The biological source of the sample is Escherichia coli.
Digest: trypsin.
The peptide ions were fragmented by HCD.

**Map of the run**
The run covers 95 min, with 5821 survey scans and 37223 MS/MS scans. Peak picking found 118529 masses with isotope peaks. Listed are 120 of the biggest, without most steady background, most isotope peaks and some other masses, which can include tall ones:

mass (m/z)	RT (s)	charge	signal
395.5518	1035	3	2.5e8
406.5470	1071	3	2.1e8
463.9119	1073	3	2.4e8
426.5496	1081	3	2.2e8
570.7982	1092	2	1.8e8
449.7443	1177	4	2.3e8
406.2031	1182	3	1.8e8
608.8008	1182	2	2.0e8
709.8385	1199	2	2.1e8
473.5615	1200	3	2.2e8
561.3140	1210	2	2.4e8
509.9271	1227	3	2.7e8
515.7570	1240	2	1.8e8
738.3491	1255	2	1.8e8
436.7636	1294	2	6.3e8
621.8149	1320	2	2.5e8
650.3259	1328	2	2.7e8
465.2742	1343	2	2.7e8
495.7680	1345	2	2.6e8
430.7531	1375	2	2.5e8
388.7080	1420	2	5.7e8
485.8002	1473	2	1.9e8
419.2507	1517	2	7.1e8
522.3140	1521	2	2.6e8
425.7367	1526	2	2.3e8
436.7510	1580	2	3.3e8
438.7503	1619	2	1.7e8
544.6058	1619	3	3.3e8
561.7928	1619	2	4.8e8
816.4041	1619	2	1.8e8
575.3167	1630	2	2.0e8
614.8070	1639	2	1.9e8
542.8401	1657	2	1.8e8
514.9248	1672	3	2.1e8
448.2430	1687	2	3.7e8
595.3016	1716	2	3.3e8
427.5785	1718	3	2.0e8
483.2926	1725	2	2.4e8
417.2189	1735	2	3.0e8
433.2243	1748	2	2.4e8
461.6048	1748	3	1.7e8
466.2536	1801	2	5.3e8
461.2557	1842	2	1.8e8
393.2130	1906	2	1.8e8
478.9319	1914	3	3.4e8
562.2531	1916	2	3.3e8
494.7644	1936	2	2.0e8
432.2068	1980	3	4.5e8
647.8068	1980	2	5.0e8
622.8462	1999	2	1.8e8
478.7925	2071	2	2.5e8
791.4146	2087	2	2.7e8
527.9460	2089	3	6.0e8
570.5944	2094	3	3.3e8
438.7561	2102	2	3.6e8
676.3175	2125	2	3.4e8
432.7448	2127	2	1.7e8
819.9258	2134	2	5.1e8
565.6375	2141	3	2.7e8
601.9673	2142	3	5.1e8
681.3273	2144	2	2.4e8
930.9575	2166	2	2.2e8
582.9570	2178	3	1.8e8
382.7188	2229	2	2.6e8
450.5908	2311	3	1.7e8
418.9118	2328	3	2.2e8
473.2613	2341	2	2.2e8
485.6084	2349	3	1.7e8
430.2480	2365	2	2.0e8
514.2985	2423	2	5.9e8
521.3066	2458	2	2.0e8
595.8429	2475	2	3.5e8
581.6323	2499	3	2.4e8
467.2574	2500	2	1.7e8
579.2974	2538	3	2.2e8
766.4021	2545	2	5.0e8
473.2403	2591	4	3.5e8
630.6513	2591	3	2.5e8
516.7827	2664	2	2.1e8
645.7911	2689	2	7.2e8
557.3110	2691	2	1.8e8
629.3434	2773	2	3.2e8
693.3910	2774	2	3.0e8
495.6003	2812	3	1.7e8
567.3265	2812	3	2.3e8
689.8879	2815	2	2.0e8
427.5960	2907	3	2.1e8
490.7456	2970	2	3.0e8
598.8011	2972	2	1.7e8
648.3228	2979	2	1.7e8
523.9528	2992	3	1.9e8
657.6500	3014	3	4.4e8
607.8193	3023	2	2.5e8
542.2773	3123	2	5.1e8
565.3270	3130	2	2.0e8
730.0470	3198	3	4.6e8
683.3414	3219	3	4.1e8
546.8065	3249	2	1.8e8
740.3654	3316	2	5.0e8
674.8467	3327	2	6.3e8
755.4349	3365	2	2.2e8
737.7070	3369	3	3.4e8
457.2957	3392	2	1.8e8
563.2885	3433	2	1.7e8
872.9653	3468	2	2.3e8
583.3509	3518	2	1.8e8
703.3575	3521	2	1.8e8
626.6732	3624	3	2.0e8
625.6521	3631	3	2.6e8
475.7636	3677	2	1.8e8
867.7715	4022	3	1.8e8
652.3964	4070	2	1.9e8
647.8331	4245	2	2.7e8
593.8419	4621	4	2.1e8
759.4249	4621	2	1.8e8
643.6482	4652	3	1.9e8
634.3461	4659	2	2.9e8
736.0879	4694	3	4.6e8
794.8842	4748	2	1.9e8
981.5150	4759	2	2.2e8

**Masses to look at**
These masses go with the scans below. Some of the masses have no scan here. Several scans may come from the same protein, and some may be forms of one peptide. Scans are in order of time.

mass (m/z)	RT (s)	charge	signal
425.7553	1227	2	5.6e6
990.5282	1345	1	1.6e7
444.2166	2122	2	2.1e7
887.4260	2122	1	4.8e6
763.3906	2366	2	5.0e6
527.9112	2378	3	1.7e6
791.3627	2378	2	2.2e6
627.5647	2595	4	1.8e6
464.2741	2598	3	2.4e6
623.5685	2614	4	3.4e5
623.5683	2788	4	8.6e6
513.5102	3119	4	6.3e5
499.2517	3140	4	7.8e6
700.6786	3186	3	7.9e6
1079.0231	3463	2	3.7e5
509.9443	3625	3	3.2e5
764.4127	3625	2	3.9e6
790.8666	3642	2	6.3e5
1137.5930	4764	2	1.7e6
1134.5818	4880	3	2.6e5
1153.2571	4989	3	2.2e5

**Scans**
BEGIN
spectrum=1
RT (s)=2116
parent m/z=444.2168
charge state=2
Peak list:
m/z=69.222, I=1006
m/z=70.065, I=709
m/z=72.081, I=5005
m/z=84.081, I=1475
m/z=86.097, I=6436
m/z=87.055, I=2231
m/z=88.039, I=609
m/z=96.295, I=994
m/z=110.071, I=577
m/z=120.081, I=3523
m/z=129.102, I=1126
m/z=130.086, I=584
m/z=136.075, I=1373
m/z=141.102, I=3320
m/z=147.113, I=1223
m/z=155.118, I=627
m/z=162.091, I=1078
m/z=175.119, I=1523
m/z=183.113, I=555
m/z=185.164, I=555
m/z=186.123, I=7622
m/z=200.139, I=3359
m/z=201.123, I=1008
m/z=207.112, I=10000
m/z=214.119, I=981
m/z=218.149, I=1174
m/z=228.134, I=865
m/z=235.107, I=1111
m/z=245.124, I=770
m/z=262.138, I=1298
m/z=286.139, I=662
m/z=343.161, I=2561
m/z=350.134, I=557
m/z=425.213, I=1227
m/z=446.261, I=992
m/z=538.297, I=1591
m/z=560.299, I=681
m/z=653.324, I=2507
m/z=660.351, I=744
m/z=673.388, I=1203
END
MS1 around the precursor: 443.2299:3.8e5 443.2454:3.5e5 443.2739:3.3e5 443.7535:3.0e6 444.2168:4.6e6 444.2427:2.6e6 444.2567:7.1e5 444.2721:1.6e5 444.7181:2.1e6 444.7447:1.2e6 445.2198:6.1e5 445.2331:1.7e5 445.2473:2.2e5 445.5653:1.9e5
First choice: SFDIYSR 98%
From: ATP-dependent Clp protease proteolytic subunit (clpP, P0A6G9)
Peak assignments: {"86.097": "Imm-L/I", "88.039": "Imm-D", "120.081": "Imm-F", "136.075": "Imm-Y", "175.119": "y(1)", "207.112": "a(2)", "235.107": "b(2)", "245.124": "y(2)-NH3", "350.134": "b(3)", "425.213": "y(3)", "538.297": "y(4)", "653.324": "y(5)"}

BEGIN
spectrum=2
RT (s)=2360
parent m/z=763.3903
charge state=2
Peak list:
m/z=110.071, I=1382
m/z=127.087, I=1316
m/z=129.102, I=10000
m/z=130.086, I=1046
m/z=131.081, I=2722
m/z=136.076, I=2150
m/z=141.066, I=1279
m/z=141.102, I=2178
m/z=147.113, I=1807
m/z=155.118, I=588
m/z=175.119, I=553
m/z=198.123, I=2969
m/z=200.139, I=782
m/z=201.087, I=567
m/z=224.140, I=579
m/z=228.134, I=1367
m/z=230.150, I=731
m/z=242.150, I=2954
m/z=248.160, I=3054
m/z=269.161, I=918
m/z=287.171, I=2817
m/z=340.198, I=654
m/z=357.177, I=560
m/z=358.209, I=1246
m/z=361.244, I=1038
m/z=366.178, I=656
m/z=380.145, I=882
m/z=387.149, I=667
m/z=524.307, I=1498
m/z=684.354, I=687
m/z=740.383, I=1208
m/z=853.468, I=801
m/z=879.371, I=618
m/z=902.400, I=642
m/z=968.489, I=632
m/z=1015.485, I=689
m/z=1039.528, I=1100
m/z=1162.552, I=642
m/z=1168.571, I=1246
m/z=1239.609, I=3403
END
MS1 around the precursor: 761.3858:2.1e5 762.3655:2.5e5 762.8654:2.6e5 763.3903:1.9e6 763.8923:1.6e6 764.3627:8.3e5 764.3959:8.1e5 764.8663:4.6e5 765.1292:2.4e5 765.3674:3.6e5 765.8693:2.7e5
First choice: (cam)-TKAEADISEYITK 90%
From: Protein GnsB (gnsB, P77695)
Peak assignments: {"129.102": "y(1)-H2O", "130.086": "y(1)-NH3", "131.081": "a(1)", "136.076": "Imm-Y", "147.113": "y(1)", "200.139": "int(KA)", "201.087": "int(AE)", "230.150": "y(2)-H2O", "248.160": "y(2)", "269.161": "b(2)-H2O", "287.171": "b(2)", "340.198": "b(3)-H2O", "358.209": "b(3)", "361.244": "y(3)", "380.145": "int(SEY)", "387.149": "int(AEAD)", "524.307": "y(4)", "684.354": "y(12) 2+", "740.383": "y(6)", "853.468": "y(7)", "968.489": "y(8)", "1039.528": "y(9)", "1168.571": "y(10)", "1239.609": "y(11)"}

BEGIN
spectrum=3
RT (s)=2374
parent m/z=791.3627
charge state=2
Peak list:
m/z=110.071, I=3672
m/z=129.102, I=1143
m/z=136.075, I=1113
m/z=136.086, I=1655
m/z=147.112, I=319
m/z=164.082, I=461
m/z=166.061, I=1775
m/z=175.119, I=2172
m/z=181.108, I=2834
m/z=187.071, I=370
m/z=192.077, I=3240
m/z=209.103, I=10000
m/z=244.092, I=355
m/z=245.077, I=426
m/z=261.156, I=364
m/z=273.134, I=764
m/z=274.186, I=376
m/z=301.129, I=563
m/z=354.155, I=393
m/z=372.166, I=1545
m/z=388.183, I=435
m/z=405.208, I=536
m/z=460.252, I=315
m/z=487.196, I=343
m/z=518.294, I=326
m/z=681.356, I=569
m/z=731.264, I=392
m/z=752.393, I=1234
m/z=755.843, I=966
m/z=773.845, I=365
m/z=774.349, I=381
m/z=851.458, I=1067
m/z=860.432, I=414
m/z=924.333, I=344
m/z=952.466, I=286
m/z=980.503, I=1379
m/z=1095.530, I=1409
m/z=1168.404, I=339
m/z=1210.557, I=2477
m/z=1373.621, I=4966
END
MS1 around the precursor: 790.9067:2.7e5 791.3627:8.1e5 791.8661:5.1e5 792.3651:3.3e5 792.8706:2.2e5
First choice: AHYDDEVAYITER 99%
From: Putative cation/proton antiporter YbaL (ybaL, P39830)
Peak assignments: {"110.071": "Imm-H", "136.075": "Imm-Y", "175.119": "y(1)", "181.108": "a(2)", "209.103": "b(2)", "245.077": "int(DE)", "273.134": "int(HY-CO)", "301.129": "int(HY)", "354.155": "b(3)-H2O", "372.166": "b(3)", "388.183": "y(3)-NH3", "405.208": "y(3)", "487.196": "b(4)", "518.294": "y(4)", "681.356": "y(5)", "731.264": "b(6)", "752.393": "y(6)", "755.843": "y(12) 2+", "851.458": "y(7)", "980.503": "y(8)", "1095.530": "y(9)", "1210.557": "y(10)", "1373.621": "y(11)"}

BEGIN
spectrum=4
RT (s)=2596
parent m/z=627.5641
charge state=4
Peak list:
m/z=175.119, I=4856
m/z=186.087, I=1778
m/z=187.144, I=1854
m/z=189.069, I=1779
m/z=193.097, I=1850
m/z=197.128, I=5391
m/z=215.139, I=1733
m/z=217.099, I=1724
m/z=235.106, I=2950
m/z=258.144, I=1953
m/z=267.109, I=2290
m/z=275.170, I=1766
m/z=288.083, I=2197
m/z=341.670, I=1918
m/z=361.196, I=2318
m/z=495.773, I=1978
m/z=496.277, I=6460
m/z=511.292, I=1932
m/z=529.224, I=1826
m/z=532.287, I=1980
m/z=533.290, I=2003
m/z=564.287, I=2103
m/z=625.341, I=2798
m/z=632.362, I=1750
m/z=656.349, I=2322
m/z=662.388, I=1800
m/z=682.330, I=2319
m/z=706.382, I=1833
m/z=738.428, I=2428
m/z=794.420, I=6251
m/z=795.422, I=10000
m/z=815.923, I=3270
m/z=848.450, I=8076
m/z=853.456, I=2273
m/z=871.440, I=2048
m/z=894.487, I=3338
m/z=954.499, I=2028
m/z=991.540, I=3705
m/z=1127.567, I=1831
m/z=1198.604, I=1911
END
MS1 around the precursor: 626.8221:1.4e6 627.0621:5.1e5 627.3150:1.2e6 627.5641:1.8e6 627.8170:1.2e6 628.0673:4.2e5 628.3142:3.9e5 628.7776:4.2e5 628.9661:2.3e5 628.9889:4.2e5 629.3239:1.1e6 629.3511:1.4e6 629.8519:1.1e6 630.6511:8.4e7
First choice: VM(ox)IH(cam)QPLGGYQGQATDIEIHAR 20% or (cam)-VM(ox)IHQPLGGYQGQATDIEIHAR 15%
The peaks do not settle the modification site.
From: ATP-dependent Clp protease proteolytic subunit (clpP, P0A6G9), if the peptide is right
Peak assignments, taking the likeliest candidate: {"175.119": "y(1)", "341.670": "b(5) 2+", "625.341": "y(5)", "682.330": "b(5)", "738.428": "y(6)", "853.456": "y(7)", "954.499": "y(8)"}

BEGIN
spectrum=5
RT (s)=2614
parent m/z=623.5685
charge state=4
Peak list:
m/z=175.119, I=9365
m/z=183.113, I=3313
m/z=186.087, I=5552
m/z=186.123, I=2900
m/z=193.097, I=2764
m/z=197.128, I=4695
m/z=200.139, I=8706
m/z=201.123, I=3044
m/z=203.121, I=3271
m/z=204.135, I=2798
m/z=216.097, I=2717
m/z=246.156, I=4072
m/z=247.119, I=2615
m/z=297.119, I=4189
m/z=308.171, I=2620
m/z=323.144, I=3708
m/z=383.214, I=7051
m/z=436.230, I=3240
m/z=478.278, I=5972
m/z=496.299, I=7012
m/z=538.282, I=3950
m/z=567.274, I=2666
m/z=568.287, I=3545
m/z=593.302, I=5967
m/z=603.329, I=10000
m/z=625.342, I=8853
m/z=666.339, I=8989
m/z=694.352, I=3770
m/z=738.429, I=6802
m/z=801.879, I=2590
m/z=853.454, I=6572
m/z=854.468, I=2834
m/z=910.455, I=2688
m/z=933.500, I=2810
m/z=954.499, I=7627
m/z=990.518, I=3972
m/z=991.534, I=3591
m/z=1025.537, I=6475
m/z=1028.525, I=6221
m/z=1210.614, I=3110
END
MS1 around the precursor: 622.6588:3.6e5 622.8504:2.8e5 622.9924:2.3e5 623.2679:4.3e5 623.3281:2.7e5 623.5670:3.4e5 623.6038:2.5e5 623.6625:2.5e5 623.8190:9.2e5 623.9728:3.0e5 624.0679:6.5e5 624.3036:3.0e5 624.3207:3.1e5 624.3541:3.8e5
First choice: (cam)-VMIHQPLGGYQGQATDIEIHAR 55% or VMIH(cam)QPLGGYQGQATDIEIHAR 15%
The peaks do not settle the modification site.
From: ATP-dependent Clp protease proteolytic subunit (clpP, P0A6G9), if the peptide is right
Peak assignments, taking the likeliest candidate: {"175.119": "y(1)", "186.087": "int(QG)", "246.156": "y(2)", "383.214": "y(3)", "496.299": "y(4)", "538.282": "b(4)", "568.287": "b(10)-H2O 2+", "625.342": "y(5)", "666.339": "b(5)", "738.429": "y(6)", "853.454": "y(7)", "933.500": "b(8)", "954.499": "y(8)", "990.518": "b(9)", "1025.537": "y(9)", "1210.614": "y(11)"}

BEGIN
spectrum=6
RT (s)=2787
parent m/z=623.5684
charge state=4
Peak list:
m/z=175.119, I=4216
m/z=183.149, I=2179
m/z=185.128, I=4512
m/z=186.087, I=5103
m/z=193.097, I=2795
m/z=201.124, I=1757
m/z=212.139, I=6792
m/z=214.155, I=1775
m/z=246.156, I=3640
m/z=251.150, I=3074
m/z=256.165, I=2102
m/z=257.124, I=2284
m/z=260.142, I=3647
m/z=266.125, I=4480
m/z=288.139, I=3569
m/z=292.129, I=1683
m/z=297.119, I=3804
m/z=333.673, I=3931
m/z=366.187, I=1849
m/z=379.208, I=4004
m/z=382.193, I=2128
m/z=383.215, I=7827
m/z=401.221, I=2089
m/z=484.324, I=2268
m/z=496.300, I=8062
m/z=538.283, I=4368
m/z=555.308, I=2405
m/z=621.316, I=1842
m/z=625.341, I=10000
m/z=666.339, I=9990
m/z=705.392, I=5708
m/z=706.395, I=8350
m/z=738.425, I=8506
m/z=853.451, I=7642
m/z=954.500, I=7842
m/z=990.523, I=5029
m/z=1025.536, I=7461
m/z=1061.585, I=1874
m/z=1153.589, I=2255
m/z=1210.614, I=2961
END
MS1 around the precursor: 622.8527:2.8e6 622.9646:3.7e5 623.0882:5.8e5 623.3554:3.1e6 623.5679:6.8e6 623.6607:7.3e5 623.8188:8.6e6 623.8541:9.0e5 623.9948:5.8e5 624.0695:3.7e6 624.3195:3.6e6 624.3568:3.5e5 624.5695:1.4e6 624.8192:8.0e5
First choice: (cam)-VMIHQPLGGYQGQATDIEIHAR 75%
From: ATP-dependent Clp protease proteolytic subunit (clpP, P0A6G9), if the peptide is right
Peak assignments: {"175.119": "y(1)", "186.087": "int(QG)", "246.156": "y(2)", "251.150": "int(IH)", "257.124": "int(GQA)", "260.142": "a(2)", "266.125": "int(HQ)", "288.139": "b(2)", "292.129": "int(YQ)", "333.673": "b(5) 2+", "366.187": "y(3)-NH3", "379.208": "int(IHQ)", "382.193": "int(MIH)", "383.215": "y(3)", "401.221": "b(3)", "496.300": "y(4)", "538.283": "b(4)", "625.341": "y(5)", "666.339": "b(5)", "738.425": "y(6)", "853.451": "y(7)", "954.500": "y(8)", "990.523": "b(9)", "1025.536": "y(9)", "1153.589": "b(10)", "1210.614": "y(11)"}

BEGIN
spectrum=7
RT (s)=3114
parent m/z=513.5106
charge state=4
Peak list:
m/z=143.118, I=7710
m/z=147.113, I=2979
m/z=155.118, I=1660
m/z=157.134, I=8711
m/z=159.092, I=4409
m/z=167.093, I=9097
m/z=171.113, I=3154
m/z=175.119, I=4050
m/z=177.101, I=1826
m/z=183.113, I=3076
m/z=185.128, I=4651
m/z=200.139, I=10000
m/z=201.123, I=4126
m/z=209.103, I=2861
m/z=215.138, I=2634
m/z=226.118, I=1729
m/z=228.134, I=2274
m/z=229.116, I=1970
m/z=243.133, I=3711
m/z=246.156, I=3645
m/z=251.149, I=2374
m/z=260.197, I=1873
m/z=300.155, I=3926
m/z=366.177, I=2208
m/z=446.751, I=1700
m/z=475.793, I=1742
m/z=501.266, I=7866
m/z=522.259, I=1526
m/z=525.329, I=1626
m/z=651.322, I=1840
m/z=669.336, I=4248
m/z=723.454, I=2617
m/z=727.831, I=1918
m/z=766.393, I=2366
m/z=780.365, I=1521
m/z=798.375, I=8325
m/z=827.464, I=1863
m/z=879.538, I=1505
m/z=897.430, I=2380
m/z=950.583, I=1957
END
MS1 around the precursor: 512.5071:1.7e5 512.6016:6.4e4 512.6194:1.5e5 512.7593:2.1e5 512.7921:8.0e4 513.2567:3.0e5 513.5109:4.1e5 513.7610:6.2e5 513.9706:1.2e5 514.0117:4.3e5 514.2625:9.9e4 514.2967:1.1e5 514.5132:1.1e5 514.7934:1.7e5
First choice: LAALDLHAYWMAH(cam)PQEK 35%
From: Uncharacterized protein YecA (yecA, P0AD05), if the peptide is right
Peak assignments: {"147.113": "y(1)", "157.134": "a(2)", "159.092": "Imm-W", "185.128": "b(2)", "300.155": "int(ALD)", "366.177": "int(DLH)", "501.266": "y(4)", "727.831": "y(11) 2+", "766.393": "y(6)", "897.430": "y(7)"}

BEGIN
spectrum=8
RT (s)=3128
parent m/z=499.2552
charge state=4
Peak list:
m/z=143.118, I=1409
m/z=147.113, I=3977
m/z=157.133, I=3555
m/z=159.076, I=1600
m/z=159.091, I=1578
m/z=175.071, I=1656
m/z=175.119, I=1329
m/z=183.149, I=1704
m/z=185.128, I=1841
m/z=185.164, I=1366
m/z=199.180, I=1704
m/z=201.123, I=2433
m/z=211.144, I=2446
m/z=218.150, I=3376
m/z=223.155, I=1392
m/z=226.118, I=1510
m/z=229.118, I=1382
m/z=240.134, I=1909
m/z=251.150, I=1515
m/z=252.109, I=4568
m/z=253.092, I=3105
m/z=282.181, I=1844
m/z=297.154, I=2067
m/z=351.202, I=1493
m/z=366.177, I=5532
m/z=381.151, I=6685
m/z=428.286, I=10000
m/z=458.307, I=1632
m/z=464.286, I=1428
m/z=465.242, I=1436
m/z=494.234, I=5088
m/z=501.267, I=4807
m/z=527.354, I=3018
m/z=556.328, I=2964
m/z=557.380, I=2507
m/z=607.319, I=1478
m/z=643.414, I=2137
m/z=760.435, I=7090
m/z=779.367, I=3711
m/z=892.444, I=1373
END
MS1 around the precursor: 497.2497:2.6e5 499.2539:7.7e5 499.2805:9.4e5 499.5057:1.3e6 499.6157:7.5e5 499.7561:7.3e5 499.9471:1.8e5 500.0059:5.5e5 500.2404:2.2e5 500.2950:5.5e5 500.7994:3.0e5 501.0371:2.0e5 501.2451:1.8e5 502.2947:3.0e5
First choice: LAALDLHAYWMAHPQEK 60%
From: Uncharacterized protein YecA (yecA, P0AD05), if the peptide is right
Peak assignments: {"147.113": "y(1)", "157.133": "a(2)", "159.091": "Imm-W", "185.128": "b(2)", "501.267": "y(4)"}

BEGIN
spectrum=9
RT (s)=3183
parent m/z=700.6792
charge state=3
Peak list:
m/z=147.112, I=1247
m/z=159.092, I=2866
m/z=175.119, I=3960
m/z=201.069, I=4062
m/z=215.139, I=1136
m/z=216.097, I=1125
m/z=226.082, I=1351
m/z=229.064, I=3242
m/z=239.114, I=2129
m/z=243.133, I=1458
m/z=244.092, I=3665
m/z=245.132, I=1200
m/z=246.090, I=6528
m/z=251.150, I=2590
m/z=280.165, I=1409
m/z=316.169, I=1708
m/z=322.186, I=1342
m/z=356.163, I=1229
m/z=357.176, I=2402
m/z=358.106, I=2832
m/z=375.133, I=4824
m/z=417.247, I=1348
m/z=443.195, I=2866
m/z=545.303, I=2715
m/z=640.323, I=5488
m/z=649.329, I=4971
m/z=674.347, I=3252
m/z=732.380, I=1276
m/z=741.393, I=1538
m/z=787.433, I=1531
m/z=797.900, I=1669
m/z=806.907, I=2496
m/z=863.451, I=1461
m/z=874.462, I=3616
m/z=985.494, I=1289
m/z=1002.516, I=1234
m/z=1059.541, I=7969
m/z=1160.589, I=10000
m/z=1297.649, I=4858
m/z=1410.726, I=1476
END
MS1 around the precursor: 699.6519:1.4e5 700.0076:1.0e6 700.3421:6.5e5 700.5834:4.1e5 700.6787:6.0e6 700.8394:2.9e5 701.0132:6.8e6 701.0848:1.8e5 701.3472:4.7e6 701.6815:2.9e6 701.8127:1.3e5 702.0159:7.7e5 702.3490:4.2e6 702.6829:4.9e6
First choice: MNELMALHTGQSLEQIER 99%
From: ATP-dependent Clp protease proteolytic subunit (clpP, P0A6G9)
Peak assignments: {"175.119": "y(1)", "215.139": "int(EL-CO)", "216.097": "int(QS)", "226.082": "int(NE-H2O)", "229.064": "b(2)-NH3", "239.114": "int(HT)", "243.133": "int(EL)", "244.092": "int(NE)", "245.132": "int(LM)", "246.090": "b(2)", "251.150": "int(LH)", "316.169": "int(LMA)", "322.186": "int(ALH)", "357.176": "int(NEL)", "358.106": "b(3)-NH3", "375.133": "b(3)", "417.247": "y(3)", "545.303": "y(4)", "640.323": "y(11)-H2O 2+", "649.329": "y(11) 2+", "674.347": "y(5)", "732.380": "y(13)-H2O 2+", "741.393": "y(13) 2+", "787.433": "y(6)", "797.900": "y(14)-H2O 2+", "806.907": "y(14) 2+", "863.451": "y(15) 2+", "874.462": "y(7)", "985.494": "y(8)-NH3", "1002.516": "y(8)", "1059.541": "y(9)", "1160.589": "y(10)", "1297.649": "y(11)", "1410.726": "y(12)"}

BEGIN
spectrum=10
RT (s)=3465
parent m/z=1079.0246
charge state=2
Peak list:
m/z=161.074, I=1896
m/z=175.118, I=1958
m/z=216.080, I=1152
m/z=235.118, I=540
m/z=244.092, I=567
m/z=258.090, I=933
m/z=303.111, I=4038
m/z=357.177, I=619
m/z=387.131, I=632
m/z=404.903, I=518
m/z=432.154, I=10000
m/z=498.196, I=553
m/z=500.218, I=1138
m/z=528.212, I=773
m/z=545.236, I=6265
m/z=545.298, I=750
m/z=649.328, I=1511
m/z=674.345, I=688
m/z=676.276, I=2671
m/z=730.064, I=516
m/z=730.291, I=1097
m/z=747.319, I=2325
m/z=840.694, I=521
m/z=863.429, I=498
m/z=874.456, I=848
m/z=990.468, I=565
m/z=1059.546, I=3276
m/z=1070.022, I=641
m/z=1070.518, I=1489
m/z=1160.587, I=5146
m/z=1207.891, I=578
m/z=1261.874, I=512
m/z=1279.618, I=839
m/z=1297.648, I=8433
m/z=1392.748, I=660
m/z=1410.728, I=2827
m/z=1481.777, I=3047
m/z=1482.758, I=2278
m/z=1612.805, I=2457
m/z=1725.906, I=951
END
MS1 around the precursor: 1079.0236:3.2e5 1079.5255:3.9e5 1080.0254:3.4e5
Compared with scan 9, the neutral mass is about 57.02 Da heavier. Recurring here: that scan's y(4), y(5), y(7), y(9), y(10), y(11), y(11) 2+ and y(12). Shifted by that mass: scan 9's b(2) to 303.111, b(3) to 432.154.
First choice: (cam)-MNELMALHTGQSLEQIER 70%
From: ATP-dependent Clp protease proteolytic subunit (clpP, P0A6G9), if the peptide is right
Peak assignments: {"161.074": "a(1)", "175.118": "y(1)", "244.092": "int(NE)", "303.111": "b(2)", "357.177": "int(NEL)", "432.154": "b(3)", "528.212": "b(4)-NH3", "545.236": "b(4)", "545.298": "y(4)", "649.328": "y(11) 2+", "674.345": "y(5)", "676.276": "b(5)", "730.291": "b(6)-NH3", "747.319": "b(6)", "874.456": "y(7)", "1059.546": "y(9)", "1070.022": "parent-H2O 2+", "1070.518": "parent-NH3 2+", "1160.587": "y(10)", "1279.618": "y(11)-H2O", "1297.648": "y(11)", "1410.728": "y(12)", "1481.777": "y(13)", "1612.805": "y(14)", "1725.906": "y(15)"}

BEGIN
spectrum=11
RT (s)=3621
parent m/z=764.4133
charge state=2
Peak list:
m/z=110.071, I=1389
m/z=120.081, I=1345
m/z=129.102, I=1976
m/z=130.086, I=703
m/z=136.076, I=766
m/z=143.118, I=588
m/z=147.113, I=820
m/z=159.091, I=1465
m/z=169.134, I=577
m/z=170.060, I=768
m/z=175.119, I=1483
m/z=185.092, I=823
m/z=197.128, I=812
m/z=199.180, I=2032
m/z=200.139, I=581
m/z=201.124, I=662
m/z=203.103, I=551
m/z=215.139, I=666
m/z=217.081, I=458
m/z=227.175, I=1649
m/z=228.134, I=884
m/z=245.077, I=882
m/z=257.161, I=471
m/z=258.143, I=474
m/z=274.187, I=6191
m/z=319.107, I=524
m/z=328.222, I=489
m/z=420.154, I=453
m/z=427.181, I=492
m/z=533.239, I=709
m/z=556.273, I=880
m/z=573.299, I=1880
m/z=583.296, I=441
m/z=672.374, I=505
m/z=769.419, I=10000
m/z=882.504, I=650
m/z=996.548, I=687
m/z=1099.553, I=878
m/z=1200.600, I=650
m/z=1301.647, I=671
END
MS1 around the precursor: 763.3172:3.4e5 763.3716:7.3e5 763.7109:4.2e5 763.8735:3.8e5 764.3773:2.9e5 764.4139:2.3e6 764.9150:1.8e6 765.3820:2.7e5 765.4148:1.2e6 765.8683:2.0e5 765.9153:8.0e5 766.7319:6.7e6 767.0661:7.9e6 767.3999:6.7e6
First choice: EDISLLANHFLQK 90%
From: Regulatory protein AtoC (atoC, Q06065)
Peak assignments: {"110.071": "Imm-H", "120.081": "Imm-F", "129.102": "y(1)-H2O", "130.086": "y(1)-NH3", "147.113": "y(1)", "217.081": "a(2)", "245.077": "b(2)", "257.161": "y(2)-H2O", "258.143": "y(2)-NH3", "427.181": "b(4)-H2O", "672.374": "y(5)"}

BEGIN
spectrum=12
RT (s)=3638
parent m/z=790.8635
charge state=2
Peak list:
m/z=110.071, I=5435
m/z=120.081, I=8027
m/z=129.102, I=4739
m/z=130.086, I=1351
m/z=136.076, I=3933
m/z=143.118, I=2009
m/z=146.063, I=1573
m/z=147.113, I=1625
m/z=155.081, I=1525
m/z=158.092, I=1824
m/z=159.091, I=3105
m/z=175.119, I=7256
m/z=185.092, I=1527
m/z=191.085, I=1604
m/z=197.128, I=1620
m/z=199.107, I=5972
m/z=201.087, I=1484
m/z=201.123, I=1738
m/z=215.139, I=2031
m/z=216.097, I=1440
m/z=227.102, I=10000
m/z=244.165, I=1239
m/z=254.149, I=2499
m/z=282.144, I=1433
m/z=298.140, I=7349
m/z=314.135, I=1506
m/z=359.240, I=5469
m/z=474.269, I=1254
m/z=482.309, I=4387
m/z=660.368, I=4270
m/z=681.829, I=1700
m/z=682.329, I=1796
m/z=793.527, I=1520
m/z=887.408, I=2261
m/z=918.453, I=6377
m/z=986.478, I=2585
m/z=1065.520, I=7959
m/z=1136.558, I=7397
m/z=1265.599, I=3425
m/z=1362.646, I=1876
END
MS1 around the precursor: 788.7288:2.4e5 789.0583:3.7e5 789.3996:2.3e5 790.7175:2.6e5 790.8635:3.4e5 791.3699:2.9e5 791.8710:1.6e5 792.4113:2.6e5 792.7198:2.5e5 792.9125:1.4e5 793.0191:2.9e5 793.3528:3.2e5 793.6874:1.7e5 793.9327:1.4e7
First choice: MSPEAFEESVDAIR 99%
From: Uncharacterized protein YecA (yecA, P0AD05)
Peak assignments: {"120.081": "Imm-F", "158.092": "y(1)-NH3", "175.119": "y(1)", "185.092": "int(SP)", "191.085": "a(2)", "199.107": "int(PE-CO)", "201.087": "int(EA)", "227.102": "int(PE)", "298.140": "int(PEA)", "314.135": "int(SPE)", "359.240": "y(3)", "474.269": "y(4)", "660.368": "y(6)", "681.829": "y(12) 2+", "682.329": "y(12) 2+ isotope", "918.453": "y(8)", "1065.520": "y(9)", "1136.558": "y(10)", "1265.599": "y(11)", "1362.646": "y(12)"}

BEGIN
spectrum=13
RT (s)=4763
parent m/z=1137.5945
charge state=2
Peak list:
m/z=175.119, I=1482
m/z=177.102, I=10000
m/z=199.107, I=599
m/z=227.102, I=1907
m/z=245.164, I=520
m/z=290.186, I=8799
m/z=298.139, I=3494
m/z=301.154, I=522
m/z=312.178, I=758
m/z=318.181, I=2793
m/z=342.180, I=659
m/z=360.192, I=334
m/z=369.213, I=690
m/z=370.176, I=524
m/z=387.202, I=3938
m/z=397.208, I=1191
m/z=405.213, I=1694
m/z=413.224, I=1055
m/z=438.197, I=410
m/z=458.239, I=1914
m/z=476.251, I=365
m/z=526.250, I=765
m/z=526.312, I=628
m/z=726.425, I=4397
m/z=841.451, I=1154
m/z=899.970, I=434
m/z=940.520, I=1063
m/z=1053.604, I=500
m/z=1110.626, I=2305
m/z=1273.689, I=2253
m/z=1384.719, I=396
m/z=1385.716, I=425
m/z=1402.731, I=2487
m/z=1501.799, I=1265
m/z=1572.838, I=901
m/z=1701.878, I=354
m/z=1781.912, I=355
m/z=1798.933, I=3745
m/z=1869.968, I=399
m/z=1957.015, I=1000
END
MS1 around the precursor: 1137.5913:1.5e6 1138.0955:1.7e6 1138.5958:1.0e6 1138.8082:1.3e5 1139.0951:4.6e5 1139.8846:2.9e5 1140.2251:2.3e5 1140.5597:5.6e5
First choice: (cam)-FLSAPEAVEYGLVDSILTHR 70%
From: ATP-dependent Clp protease proteolytic subunit (clpP, P0A6G9), if the peptide is right
Peak assignments: {"175.119": "y(1)", "177.102": "a(1)", "199.107": "int(PE-CO)", "227.102": "int(PE)", "290.186": "a(2)", "298.139": "int(APE)", "312.178": "y(2)", "318.181": "b(2)", "369.213": "int(LSAP)", "387.202": "b(3)-H2O", "397.208": "int(PEAV)", "405.213": "b(3)", "413.224": "y(3)", "458.239": "b(4)-H2O", "476.251": "b(4)", "526.250": "int(PEAVE)", "526.312": "y(4)", "726.425": "y(6)", "841.451": "y(7)", "899.970": "y(16) 2+", "940.520": "y(8)", "1053.604": "y(9)", "1110.626": "y(10)", "1273.689": "y(11)", "1384.719": "y(12)-H2O", "1385.716": "y(12)-NH3", "1402.731": "y(12)", "1501.799": "y(13)", "1572.838": "y(14)", "1701.878": "y(15)", "1781.912": "y(16)-NH3", "1798.933": "y(16)", "1869.968": "y(17)", "1957.015": "y(18)"}

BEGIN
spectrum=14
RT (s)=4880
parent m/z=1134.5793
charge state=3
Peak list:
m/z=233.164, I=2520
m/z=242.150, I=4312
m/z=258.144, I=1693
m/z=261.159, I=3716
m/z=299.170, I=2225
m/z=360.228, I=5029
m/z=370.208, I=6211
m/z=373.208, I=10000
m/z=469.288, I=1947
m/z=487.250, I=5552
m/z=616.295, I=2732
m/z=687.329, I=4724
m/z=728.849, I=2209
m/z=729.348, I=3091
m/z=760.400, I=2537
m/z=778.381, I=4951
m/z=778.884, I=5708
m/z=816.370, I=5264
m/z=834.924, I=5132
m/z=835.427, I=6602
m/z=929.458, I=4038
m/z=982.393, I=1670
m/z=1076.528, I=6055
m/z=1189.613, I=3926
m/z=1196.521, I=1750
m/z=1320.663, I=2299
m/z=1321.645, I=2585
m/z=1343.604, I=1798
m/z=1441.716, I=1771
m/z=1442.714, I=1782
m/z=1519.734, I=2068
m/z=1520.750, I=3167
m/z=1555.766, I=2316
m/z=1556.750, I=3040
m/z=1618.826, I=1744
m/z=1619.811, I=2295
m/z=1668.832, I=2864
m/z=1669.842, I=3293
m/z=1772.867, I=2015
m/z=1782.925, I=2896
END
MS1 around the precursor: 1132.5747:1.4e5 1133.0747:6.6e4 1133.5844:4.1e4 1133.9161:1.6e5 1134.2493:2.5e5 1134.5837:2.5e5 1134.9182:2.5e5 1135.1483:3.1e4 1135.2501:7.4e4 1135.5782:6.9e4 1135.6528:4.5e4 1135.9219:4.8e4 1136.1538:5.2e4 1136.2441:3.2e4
First choice: VIFLTGQVEDHMANLIVAQ(deam)MLFLEAENPEK via the M+1 peak 55% or VIFLTGQVEDHMAN(deam)LIVAQMLFLEAENPEK via the M+1 peak 25% or VIFLTGQVEDHMANLIVAQMLFLEAENPEK via the M+2 peak 10%
The 1 Da shift has two readings: isotope or deamidation.
From: ATP-dependent Clp protease proteolytic subunit (clpP, P0A6G9)
Peak assignments, taking the likeliest candidate: {"233.164": "int(IF-CO)", "258.144": "y(2)-H2O", "261.159": "int(IF)", "299.170": "int(ANL)", "360.228": "b(3)", "373.208": "y(3)", "487.250": "y(4)", "616.295": "y(5)", "687.329": "y(6)", "778.381": "b(14) 2+", "778.884": "b(14) 2+ isotope", "816.370": "y(7)", "834.924": "b(15) 2+", "835.427": "b(15) 2+ isotope", "929.458": "y(8)", "1076.528": "y(9)", "1189.613": "y(10)", "1320.663": "y(11)", "1321.645": "y(23) 2+", "1441.716": "b(13)", "1442.714": "b(13) isotope", "1520.750": "y(13)", "1555.766": "b(14)", "1618.826": "b(29)-H2O 2+", "1619.811": "y(14)", "1668.832": "b(15)", "1669.842": "b(15) isotope"}

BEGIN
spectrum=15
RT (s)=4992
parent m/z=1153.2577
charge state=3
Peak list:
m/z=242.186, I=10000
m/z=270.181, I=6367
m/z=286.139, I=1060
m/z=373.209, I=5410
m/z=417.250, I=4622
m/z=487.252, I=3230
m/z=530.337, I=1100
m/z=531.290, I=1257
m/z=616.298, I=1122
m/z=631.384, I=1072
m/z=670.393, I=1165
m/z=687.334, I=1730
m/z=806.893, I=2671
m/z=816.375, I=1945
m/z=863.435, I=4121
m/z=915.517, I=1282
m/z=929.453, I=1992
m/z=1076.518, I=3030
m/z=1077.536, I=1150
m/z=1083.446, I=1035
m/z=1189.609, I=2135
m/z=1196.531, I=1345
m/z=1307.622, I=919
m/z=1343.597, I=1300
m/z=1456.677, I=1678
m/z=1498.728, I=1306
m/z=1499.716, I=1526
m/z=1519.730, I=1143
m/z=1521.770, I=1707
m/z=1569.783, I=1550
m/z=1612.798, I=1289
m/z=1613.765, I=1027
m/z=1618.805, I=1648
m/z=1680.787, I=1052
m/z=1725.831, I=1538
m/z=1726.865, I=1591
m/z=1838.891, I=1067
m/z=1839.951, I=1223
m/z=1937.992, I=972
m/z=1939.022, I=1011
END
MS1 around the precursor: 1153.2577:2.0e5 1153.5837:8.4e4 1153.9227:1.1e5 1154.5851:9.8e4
First choice: unassigned

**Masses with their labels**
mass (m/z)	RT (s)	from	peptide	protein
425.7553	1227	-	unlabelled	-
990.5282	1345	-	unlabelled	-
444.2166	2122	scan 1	SFDIYSR	clpP
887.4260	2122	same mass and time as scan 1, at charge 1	SFDIYSR	clpP
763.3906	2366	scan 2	(cam)-TKAEADISEYITK	gnsB
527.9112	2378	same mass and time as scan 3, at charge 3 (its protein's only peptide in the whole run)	AHYDDEVAYITER	ybaL (rests on one peptide)
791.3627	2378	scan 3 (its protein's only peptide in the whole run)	AHYDDEVAYITER	ybaL (rests on one peptide)
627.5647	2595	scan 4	VM(ox)IH(cam)QPLGGYQGQATDIEIHAR (only a guess)	clpP, if the peptide is right
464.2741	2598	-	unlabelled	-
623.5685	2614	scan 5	(cam)-VMIHQPLGGYQGQATDIEIHAR (uncertain)	clpP, if the peptide is right
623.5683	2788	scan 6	(cam)-VMIHQPLGGYQGQATDIEIHAR (uncertain)	clpP, if the peptide is right
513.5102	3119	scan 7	LAALDLHAYWMAH(cam)PQEK (only a guess)	yecA, if the peptide is right
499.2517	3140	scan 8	LAALDLHAYWMAHPQEK (uncertain)	yecA, if the peptide is right
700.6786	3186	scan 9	MNELMALHTGQSLEQIER	clpP
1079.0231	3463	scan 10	(cam)-MNELMALHTGQSLEQIER (uncertain)	clpP, if the peptide is right
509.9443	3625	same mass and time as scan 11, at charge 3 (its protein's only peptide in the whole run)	EDISLLANHFLQK	atoC (rests on one peptide)
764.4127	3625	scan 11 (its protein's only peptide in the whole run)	EDISLLANHFLQK	atoC (rests on one peptide)
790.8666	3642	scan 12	MSPEAFEESVDAIR	yecA
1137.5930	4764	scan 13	(cam)-FLSAPEAVEYGLVDSILTHR (uncertain)	clpP, if the peptide is right
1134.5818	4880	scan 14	VIFLTGQVEDHMANLIVAQ(deam)MLFLEAENPEK via the M+1 peak (uncertain)	clpP
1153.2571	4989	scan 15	unlabelled	-

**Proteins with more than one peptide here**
- Scans 1, 9 and 14: 3 peptides of ATP-dependent Clp protease proteolytic subunit (clpP, P0A6G9). These scans cover residues 30-36, 42-71 and 163-180 of its 207 residues. Scans 4, 5, 6, 10 and 13 may belong here too.